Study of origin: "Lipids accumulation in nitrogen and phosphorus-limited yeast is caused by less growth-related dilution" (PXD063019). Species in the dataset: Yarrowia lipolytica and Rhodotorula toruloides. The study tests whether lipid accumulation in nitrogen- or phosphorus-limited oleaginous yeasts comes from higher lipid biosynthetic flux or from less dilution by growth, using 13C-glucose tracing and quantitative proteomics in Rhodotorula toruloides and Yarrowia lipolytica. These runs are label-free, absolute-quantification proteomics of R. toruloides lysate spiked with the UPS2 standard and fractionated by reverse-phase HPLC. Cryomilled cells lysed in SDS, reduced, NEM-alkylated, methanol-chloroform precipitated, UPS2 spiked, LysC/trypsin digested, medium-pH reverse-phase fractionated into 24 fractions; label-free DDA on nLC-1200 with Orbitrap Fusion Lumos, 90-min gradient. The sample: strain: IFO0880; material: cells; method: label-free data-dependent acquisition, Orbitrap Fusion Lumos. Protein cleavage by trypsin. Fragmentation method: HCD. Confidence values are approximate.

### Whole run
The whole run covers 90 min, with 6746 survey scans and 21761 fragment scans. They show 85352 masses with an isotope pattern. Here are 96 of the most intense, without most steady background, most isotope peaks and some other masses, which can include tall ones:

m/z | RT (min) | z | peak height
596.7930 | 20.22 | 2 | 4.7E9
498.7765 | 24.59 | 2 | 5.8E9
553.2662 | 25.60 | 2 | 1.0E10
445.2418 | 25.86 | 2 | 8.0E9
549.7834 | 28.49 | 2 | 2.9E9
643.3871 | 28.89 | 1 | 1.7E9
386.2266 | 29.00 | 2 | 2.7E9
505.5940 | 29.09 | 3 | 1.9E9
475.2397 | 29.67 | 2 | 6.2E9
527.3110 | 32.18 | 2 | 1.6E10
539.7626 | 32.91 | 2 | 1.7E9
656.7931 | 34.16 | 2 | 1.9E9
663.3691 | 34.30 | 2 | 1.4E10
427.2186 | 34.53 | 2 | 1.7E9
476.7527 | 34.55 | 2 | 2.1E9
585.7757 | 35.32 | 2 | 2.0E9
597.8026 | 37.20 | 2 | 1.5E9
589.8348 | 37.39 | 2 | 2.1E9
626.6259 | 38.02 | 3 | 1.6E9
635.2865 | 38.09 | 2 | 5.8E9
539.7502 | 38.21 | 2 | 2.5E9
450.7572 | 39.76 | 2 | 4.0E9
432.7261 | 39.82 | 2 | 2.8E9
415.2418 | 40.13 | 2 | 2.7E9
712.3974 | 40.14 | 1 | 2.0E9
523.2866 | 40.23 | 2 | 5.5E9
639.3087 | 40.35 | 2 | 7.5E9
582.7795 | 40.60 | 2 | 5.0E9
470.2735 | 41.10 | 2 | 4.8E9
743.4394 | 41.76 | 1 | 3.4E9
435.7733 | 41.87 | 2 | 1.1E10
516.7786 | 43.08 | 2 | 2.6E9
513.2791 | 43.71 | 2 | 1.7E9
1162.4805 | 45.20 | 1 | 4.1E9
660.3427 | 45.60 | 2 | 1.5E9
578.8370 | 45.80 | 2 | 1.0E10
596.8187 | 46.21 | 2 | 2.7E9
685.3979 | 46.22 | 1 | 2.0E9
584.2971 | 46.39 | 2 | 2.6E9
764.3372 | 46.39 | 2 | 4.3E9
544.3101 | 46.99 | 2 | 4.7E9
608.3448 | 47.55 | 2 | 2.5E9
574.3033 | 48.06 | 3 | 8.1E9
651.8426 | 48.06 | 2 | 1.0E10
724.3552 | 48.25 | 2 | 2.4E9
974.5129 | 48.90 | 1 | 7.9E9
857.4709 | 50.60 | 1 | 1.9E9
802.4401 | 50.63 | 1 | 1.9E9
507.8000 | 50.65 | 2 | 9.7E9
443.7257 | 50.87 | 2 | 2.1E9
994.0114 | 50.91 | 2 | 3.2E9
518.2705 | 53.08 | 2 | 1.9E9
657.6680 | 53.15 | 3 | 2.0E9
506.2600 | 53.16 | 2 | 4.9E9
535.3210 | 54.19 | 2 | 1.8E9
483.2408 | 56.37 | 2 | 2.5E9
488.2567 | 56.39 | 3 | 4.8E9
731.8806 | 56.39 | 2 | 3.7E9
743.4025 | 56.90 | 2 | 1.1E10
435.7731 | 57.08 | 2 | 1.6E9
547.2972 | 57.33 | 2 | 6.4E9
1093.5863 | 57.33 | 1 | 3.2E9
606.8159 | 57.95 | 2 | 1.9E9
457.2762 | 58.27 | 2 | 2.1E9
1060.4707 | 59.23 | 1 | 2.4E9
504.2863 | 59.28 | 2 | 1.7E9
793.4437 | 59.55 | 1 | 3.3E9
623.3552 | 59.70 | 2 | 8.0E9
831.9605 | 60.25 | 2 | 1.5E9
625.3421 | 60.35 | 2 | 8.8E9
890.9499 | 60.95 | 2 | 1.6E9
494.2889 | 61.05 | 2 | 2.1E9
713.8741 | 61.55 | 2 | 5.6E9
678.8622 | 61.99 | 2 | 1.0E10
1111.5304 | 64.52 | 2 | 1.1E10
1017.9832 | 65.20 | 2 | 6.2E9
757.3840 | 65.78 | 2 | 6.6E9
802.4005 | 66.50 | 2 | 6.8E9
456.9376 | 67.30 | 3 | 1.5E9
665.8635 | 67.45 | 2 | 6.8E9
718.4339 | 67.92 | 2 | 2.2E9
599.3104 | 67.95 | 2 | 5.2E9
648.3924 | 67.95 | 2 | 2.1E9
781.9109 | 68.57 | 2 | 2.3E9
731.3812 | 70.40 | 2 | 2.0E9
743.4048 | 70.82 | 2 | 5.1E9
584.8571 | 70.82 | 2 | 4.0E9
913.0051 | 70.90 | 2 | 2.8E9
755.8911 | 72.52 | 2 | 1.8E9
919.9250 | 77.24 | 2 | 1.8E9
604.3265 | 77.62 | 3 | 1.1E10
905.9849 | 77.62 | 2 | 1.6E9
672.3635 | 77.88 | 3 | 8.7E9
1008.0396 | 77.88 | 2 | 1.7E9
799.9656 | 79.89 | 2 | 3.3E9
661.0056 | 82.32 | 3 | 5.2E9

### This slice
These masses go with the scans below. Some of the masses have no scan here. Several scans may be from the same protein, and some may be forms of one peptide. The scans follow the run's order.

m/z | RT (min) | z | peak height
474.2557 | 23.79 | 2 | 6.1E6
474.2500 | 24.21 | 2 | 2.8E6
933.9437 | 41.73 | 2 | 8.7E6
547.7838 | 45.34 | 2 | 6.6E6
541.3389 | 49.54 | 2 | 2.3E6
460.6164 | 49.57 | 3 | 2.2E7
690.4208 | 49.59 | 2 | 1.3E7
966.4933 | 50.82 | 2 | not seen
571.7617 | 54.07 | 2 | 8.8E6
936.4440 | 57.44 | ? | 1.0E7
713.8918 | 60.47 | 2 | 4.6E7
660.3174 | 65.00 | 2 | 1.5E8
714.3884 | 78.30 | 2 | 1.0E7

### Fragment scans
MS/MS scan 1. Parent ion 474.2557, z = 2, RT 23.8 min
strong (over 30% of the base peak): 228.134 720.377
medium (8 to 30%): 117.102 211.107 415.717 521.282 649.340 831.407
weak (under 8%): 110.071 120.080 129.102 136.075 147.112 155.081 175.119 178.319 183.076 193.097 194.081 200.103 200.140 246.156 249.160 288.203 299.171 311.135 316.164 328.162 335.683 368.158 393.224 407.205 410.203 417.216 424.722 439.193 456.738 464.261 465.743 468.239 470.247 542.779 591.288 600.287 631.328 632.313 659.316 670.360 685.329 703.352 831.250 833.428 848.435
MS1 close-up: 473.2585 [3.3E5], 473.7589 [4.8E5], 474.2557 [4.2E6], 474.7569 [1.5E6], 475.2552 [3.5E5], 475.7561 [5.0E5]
Hits:
  VQAQGAFAR [confident]
From: BY PROTMAP: gi|472582869|gb|EMS20540.1| 26S proteasome regulatory subunit N9 [Rhodosporidium toruloides NP11] gi|647402130|emb|CDR48438.1| RHTO0S17e03620g1_1 [Rhodosporidium toruloides] (FGENESH: predicted gene_13.1, A0A0K3CPD0)
Annotated peaks: y1 +R 175.119, y2 +A 246.156, y3 +F 393.224, y4 +A 464.261, y5 +G 521.282, y6 +Q 649.340, y7 +A 720.377, y8 +Q 848.435, y8++ 424.722, b2 +VQ 228.134, b3 +A 299.171, y6-NH3 632.313, y7-NH3 703.352, y8-NH3 831.407, b2-NH3 211.107, b4-NH3 410.203, b7-NH3 685.329, a2 200.140, p-NH3++ 465.743, int QA 200.103, int QAQ 328.162, immonium F 120.080

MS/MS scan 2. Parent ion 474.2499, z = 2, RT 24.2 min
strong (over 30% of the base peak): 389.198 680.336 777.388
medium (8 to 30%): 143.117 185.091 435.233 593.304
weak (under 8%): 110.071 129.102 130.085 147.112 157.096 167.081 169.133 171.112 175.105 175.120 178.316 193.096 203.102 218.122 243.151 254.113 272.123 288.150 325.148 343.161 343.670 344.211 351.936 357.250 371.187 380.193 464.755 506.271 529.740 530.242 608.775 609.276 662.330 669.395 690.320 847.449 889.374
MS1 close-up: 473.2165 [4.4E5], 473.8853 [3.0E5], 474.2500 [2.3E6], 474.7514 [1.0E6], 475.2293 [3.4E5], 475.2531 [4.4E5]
Hits:
  AVPSSAPYR [confident]
From: BY PROTMAP: gi|472582869|gb|EMS20540.1| 26S proteasome regulatory subunit N9 [Rhodosporidium toruloides NP11] gi|647402130|emb|CDR48438.1| RHTO0S17e03620g1_1 [Rhodosporidium toruloides] (FGENESH: predicted gene_13.1, A0A0K3CPD0)
Annotated peaks: y1 +R 175.120, y3 +PY 435.233, y4 +A 506.271, y5 +S 593.304, y6 +S 680.336, y7 +P 777.388, y7++ 389.198, b2 +AV 171.112, y5-H2O++ 288.150, y6-H2O 662.330, y7-H2O++ 380.193, a2 143.117, int PS-CO 157.096, int PS-H2O 167.081, int PS 185.091, int PSS-H2O 254.113, int PSS 272.123, int PSSA 343.161

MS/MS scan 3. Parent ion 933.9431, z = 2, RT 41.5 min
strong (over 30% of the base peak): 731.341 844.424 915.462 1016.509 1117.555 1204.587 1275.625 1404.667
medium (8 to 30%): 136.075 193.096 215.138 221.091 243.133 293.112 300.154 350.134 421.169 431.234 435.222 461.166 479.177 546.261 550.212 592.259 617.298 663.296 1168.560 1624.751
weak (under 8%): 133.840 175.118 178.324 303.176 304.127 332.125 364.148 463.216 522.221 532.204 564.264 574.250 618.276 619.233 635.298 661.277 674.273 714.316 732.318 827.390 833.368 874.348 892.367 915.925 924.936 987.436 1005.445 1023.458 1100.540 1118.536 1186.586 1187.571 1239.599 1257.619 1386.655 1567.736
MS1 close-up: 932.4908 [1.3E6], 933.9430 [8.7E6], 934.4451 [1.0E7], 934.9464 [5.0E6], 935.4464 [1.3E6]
Hits:
  IEGYEASTTALNADQQR [confident]
From: FGENESH: predicted gene_6.413 protein (FGENESH: predicted gene_6.413, A0A0K3CGG2)
Annotated peaks: y1 +R 175.118, y2 +Q 303.176, y3 +Q 431.234, y4 +D 546.261, y5 +A 617.298, y6 +N 731.341, y7 +L 844.424, y8 +A 915.462, y9 +T 1016.509, y10 +T 1117.555, y11 +S 1204.587, y12 +A 1275.625, y13 +E 1404.667, y14 +Y 1567.736, y15 +G 1624.751, b2 +IE 243.133, b3 +G 300.154, b4 +Y 463.216, b5 +E 592.259, b6 +A 663.296, b10 1023.458, y6-NH3 714.316, y7-NH3 827.390, y11-H2O 1186.586, y11-NH3 1187.571, y12-H2O 1257.619, y13-H2O 1386.655, b5-H2O 574.250, b7-H2O 732.318, b8-H2O 833.368, b10-H2O 1005.445, b11-H2O 1118.536, a2 215.138, a4 435.222, a5 564.264, a6 635.298, p-H2O++ 924.936, int GY-CO 193.096, int GY 221.091, int YE 293.112, int EGY-H2O 332.125, int EGY 350.134, int YEA 364.148, int GYEA 421.169, int EGYE 479.177, immonium Y 136.075

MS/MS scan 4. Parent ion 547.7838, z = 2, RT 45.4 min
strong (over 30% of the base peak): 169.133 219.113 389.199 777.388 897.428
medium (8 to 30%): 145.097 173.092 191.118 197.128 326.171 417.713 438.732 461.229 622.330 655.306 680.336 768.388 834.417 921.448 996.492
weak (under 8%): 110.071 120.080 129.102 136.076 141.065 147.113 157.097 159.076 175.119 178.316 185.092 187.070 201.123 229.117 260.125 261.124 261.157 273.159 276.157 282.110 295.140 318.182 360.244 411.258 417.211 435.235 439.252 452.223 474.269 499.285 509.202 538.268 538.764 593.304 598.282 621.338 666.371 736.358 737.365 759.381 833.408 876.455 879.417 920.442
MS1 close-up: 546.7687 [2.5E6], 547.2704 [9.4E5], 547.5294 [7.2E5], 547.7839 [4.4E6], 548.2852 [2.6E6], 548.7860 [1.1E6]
Compared with scan 2, the neutral mass is about 147.07 Da heavier. Shared peaks include scan 2's y1, y3, y5, y6, y7 and y7++. Moved by the same mass: that scan's b2 to 318.182 (b3 here).
Hits:
  FAVPSSAPYR [confident]
From: BY PROTMAP: gi|472582869|gb|EMS20540.1| 26S proteasome regulatory subunit N9 [Rhodosporidium toruloides NP11] gi|647402130|emb|CDR48438.1| RHTO0S17e03620g1_1 [Rhodosporidium toruloides] (FGENESH: predicted gene_13.1, A0A0K3CPD0)
Annotated peaks: y1 +R 175.119, y3 +PY 435.235, y5 +SA 593.304, y6 +S 680.336, y7 +P 777.388, y7++ 389.199, y8 +V 876.455, y8++ 438.732, b2 +FA 219.113, b3 +V 318.182, y7-H2O 759.381, a2 191.118, int SA-H2O 141.065, int PS-CO 157.097, int SA 159.076, int VP-CO 169.133, int PS 185.092, int VP 197.128, int PY 261.124, immonium F 120.080, immonium Y 136.076

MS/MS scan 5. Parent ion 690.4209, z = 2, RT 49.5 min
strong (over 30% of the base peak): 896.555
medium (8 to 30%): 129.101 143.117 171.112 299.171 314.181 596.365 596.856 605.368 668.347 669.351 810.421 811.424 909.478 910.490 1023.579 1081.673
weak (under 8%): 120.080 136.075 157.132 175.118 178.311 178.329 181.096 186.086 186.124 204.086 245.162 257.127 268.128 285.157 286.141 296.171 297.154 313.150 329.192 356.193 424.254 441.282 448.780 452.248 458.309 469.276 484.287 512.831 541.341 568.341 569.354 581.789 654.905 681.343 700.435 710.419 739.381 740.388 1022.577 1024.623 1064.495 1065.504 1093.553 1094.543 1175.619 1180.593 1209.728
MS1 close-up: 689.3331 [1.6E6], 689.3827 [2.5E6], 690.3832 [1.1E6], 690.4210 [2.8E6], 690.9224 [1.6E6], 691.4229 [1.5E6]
Hits:
  AVQGKPVLEAVIR [confident]
From: FGENESH: predicted gene_6.413 protein (FGENESH: predicted gene_6.413, A0A0K3CGG2)
Annotated peaks: y1 +R 175.118, y4 +AVI 458.309, y6 +LE 700.435, y8 +PV 896.555, y8++ 448.780, y9++ +K 512.831, y10 +G 1081.673, y10++ 541.341, y11 +Q 1209.728, y11++ 605.368, y12++ +V 654.905, b2 +AV 171.112, b3 +Q 299.171, b4 +G 356.193, b5 +K 484.287, y4-NH3 441.282, y11-H2O++ 596.365, y11-NH3++ 596.856, a2 143.117, int QG 186.086, int GK 186.124, int VQG 285.157, int QGK 314.181

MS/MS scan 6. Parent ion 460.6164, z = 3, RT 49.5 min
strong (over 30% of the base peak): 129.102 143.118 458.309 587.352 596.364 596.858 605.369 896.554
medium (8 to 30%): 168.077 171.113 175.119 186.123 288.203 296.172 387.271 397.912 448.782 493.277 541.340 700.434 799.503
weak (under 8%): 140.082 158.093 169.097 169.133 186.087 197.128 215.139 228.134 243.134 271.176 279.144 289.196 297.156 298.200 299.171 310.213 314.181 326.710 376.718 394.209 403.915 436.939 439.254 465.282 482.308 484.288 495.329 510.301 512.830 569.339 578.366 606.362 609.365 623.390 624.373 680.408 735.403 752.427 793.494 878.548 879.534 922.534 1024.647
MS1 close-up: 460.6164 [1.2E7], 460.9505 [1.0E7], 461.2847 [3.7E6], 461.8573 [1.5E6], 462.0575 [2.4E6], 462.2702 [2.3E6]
Same neutral mass as scan 5, at another charge and at about the same time. The peaks in common include scan 5's y1, y4, y6, y8, y8++, y9++, y10++ and y11++.
Hits:
  AVQGKPVLEAVIR [confident]
From: FGENESH: predicted gene_6.413 protein (FGENESH: predicted gene_6.413, A0A0K3CGG2)
Annotated peaks: y1 +R 175.119, y2 +I 288.203, y3 +V 387.271, y4 +A 458.309, y5 +E 587.352, y6 +L 700.434, y7 +V 799.503, y8 +P 896.554, y8++ 448.782, y9 +K 1024.647, y9++ 512.830, y10++ +G 541.340, y11++ +Q 605.369, y11+++ 403.915, y12+++ +V 436.939, b2 +AV 171.113, b3 +Q 299.171, b5 +GK 484.288, b7 +PV 680.408, b8 +L 793.494, b9 +E 922.534, y1-NH3 158.093, y5-H2O 569.339, y8-H2O 878.548, y8-NH3 879.534, y11-H2O++ 596.364, y11-NH3++ 596.858, a2 143.118, a3 271.176, int PV-CO 169.133, int QG 186.087, int GK 186.123, int PV 197.128, int LE-CO 215.139, int VQ 228.134, int LE 243.134, int PVL 310.213, int QGK 314.181, int PVLE 439.254

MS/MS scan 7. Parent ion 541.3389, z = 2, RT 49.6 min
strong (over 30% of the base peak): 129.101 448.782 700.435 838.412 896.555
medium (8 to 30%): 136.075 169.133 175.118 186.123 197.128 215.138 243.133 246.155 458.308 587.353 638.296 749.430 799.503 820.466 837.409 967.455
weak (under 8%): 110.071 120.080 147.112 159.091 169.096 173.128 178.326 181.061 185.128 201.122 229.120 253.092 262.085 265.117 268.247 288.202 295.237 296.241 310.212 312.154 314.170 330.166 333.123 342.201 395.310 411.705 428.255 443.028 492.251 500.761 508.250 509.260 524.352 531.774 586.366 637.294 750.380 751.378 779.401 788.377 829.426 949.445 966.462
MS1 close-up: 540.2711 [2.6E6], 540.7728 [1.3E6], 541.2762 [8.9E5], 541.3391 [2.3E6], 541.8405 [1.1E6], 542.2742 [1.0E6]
Against scan 5, this peptide measures about 298.16 Da lighter. The peaks in common include that scan's y1, y4, y6, y8 and y8++. Moved by the same mass: that scan's b5 to 186.123 (b2 here).
Hits:
  GKPVLEAVIR [confident]
From: FGENESH: predicted gene_6.413 protein (FGENESH: predicted gene_6.413, A0A0K3CGG2)
Annotated peaks: y1 +R 175.118, y2 +I 288.202, y4 +AV 458.308, y5 +E 587.353, y6 +L 700.435, y7 +V 799.503, y8 +P 896.555, y8++ 448.782, b2 +GK 186.123, b2-NH3 169.096, int PV-CO 169.133, int PV 197.128, int LE-CO 215.138, int LE 243.133, int PVL 310.212, int LEA 314.170, int VLE 342.201

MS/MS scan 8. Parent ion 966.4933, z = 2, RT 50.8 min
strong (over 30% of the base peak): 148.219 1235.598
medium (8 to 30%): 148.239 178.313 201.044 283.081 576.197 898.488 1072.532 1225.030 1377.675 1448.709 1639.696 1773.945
Hits:
  VSPSLAAAYSSSAPSPAAAAR [fairly confident]
From: non-specific serine/threonine protein kinase (FGENESH: predicted gene_4.208, A0A0K3CH99)
Annotated peaks: y12 1072.532, y13 +Y 1235.598, y15 +AA 1377.675, y16 +A 1448.709

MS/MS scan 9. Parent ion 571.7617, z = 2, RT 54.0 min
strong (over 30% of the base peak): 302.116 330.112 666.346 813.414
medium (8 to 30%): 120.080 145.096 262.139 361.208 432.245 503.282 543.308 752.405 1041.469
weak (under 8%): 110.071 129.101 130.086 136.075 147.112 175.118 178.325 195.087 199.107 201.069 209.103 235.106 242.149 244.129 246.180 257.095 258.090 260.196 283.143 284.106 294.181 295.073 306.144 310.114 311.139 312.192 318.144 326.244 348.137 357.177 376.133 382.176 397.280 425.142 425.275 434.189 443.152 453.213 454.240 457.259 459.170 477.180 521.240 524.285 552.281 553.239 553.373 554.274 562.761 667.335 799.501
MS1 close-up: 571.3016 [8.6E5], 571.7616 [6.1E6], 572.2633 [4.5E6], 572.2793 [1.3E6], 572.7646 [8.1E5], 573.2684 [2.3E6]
Hits:
  TC[Nethylmaleimide]FYAAVDK [confident]
From: RHTO0S25e00628g1_1 (RHTO0S_25e00628g, A0A061BH46)
Annotated peaks: y1 +K 147.112, y2 +D 262.139, y3 +V 361.208, y4 +A 432.245, y5 +A 503.282, y6 +Y 666.346, y7 +F 813.414, y8 +C[Nethylmaleimide] 1041.469, y8++ 521.240, b2 +TC[Nethylmaleimide] 330.112, b3 +F 477.180, y1-H2O 129.101, y1-NH3 130.086, y2-H2O 244.129, b3-H2O 459.170, a2 302.116, p-H2O++ 562.761, int YA 235.106, int AAV 242.149, int FY-CO 283.143, int YAA 306.144, int FY 311.139, int C[Nethylmaleimide]F-CO 348.137, int AAVD 357.177, int C[Nethylmaleimide]F 376.133, int FYA 382.176, int FYAA 453.213, immonium F 120.080, immonium Y 136.075

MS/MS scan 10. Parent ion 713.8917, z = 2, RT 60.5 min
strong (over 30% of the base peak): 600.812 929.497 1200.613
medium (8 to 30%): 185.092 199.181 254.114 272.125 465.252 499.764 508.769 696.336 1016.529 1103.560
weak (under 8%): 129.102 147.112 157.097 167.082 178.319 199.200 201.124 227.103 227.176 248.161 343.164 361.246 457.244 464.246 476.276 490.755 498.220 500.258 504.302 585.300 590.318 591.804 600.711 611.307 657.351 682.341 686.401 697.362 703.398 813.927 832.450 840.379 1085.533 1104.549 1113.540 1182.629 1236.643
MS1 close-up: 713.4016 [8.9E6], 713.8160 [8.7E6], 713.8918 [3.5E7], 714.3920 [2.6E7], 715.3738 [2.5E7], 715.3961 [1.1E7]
Hits:
  LLPSSPEINDLTK [confident]
From: Proteophosphoglycan ppg4 (AAT19DRAFT_8465, A0A2T0AHB1)
Annotated peaks: y1 +K 147.112, y2 +T 248.161, y3 +L 361.246, y4 +D 476.276, y5 +N 590.318, y6 +I 703.398, y7 +E 832.450, y8 +P 929.497, y8++ 465.252, y9 +S 1016.529, y9++ 508.769, y10 +S 1103.560, y11 +P 1200.613, y11++ 600.812, y12++ +L 657.351, b2 +LL 227.176, y1-H2O 129.102, y9-H2O++ 499.764, y9-NH3++ 500.258, y11-H2O++ 591.804, a2 199.181, int PS-CO 157.097, int PS-H2O 167.082, int PS 185.092, int PE 227.103, int PSS-H2O 254.114, int PSS 272.125, int IND 343.164, int PSSPE 498.220, int PSSPEI 611.307, int PEINDL 682.341

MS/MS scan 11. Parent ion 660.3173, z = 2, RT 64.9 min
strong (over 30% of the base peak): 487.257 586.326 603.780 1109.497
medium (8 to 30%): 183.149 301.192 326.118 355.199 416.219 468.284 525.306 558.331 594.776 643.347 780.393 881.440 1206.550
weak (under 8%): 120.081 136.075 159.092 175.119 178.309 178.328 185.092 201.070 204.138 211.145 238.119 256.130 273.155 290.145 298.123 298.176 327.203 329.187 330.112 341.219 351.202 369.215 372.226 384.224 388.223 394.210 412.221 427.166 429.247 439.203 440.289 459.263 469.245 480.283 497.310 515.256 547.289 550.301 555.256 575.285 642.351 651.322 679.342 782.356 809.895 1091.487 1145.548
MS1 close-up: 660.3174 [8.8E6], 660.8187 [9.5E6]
Hits:
  LPC[Nethylmaleimide]TTEFIDR [confident]
From: Ribosomal protein L16p/L10e-domain containing protein (AAT19DRAFT_13318, A0A2T0AE58)
Annotated peaks: y1 +R 175.119, y2 +D 290.145, y4 +FI 550.301, y5 +E 679.342, y6 +T 780.393, y7 +T 881.440, y8 +C[Nethylmaleimide] 1109.497, y8++ 555.256, y9 +P 1206.550, y9++ 603.780, b2 +LP 211.145, b3 +C[Nethylmaleimide] 439.203, y8-H2O 1091.487, y9-H2O++ 594.776, a2 183.149, p-H2O++ 651.322, int PC[Nethylmaleimide]-CO 298.123, int PC[Nethylmaleimide] 326.118, int C[Nethylmaleimide]T 330.112, int PC[Nethylmaleimide]T 427.166, immonium F 120.081

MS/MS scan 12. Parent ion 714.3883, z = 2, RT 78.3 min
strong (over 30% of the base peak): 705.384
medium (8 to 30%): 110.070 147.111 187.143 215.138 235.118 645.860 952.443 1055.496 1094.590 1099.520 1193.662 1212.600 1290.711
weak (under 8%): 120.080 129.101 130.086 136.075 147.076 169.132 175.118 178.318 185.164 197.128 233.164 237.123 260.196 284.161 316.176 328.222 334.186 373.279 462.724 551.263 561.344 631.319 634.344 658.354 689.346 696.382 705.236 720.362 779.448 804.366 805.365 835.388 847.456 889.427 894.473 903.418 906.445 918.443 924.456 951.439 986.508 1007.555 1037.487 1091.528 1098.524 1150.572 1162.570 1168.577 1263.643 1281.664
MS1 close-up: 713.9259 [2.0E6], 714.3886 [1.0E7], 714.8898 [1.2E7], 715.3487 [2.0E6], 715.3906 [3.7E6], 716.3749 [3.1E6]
Hits:
  HPVSLDAFGMILK [confident]
From: Proteophosphoglycan ppg4 (AAT19DRAFT_8465, A0A2T0AHB1)
Annotated peaks: y1 +K 147.111, y2 +L 260.196, y3 +I 373.279, y5 +GM 561.344, y7 +AF 779.448, y8 +D 894.473, y9 +L 1007.555, y10 +S 1094.590, y11 +V 1193.662, y12 +P 1290.711, y12++ 645.860, b2 +HP 235.118, b3 +V 334.186, b7 720.362, b9 +FG 924.456, b10 +M 1055.496, b11 +I 1168.577, b12 +L 1281.664, y1-H2O 129.101, y1-NH3 130.086, b3-H2O 316.176, b6-H2O 631.319, b9-H2O 906.445, b10-H2O 1037.487, b11-H2O 1150.572, b12-H2O 1263.643, p-H2O++ 705.384, int PV-CO 169.132, int PV 197.128, int PVS 284.161, immonium H 110.070, immonium F 120.080

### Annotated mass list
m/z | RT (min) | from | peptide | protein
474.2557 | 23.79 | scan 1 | VQAQGAFAR | BY PROTMAP: gi|472582869|gb|EMS20540.1| 26S proteasome regulatory subunit N9 [Rhodosporidium toruloides NP11] gi|647402130|emb|CDR48438.1| RHTO0S17e03620g1_1 [Rhodosporidium toruloides] (A0A0K3CPD0)
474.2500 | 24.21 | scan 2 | AVPSSAPYR | BY PROTMAP: gi|472582869|gb|EMS20540.1| 26S proteasome regulatory subunit N9 [Rhodosporidium toruloides NP11] gi|647402130|emb|CDR48438.1| RHTO0S17e03620g1_1 [Rhodosporidium toruloides] (A0A0K3CPD0)
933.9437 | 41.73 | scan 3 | IEGYEASTTALNADQQR | FGENESH: predicted gene_6.413 protein (A0A0K3CGG2)
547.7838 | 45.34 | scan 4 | FAVPSSAPYR | BY PROTMAP: gi|472582869|gb|EMS20540.1| 26S proteasome regulatory subunit N9 [Rhodosporidium toruloides NP11] gi|647402130|emb|CDR48438.1| RHTO0S17e03620g1_1 [Rhodosporidium toruloides] (A0A0K3CPD0)
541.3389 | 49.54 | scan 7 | GKPVLEAVIR | FGENESH: predicted gene_6.413 protein (A0A0K3CGG2)
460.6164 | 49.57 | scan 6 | AVQGKPVLEAVIR | FGENESH: predicted gene_6.413 protein (A0A0K3CGG2)
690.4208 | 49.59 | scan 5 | AVQGKPVLEAVIR | FGENESH: predicted gene_6.413 protein (A0A0K3CGG2)
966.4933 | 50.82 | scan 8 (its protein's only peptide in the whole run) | VSPSLAAAYSSSAPSPAAAAR | non-specific serine/threonine protein kinase (A0A0K3CH99) (rests on one peptide)
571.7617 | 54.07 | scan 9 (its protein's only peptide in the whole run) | TC[Nethylmaleimide]FYAAVDK | RHTO0S25e00628g1_1 (A0A061BH46) (rests on one peptide)
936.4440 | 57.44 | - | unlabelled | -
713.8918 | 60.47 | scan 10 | LLPSSPEINDLTK | Proteophosphoglycan ppg4 (A0A2T0AHB1)
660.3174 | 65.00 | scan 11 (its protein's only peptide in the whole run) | LPC[Nethylmaleimide]TTEFIDR | Ribosomal protein L16p/L10e-domain containing protein (A0A2T0AE58) (rests on one peptide)
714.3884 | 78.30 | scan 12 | HPVSLDAFGMILK | Proteophosphoglycan ppg4 (A0A2T0AHB1)

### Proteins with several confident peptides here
- Scans 1, 2 and 4: 3 peptides of BY PROTMAP: gi|472582869|gb|EMS20540.1| 26S proteasome regulatory subunit N9 [Rhodosporidium toruloides NP11] gi|647402130|emb|CDR48438.1| RHTO0S17e03620g1_1 [Rhodosporidium toruloides] (FGENESH: predicted gene_13.1, A0A0K3CPD0). These scans cover residues 55-64 and 373-381 of its 389 residues.
- Scans 3, 5, 6 and 7: 3 peptides of FGENESH: predicted gene_6.413 protein (FGENESH: predicted gene_6.413, A0A0K3CGG2). These scans cover residues 697-726 of its 1161 residues.
- Scans 10 and 12: 2 peptides of Proteophosphoglycan ppg4 (AAT19DRAFT_8465, A0A2T0AHB1). These scans cover residues 891-903 and 986-998 of its 1029 residues.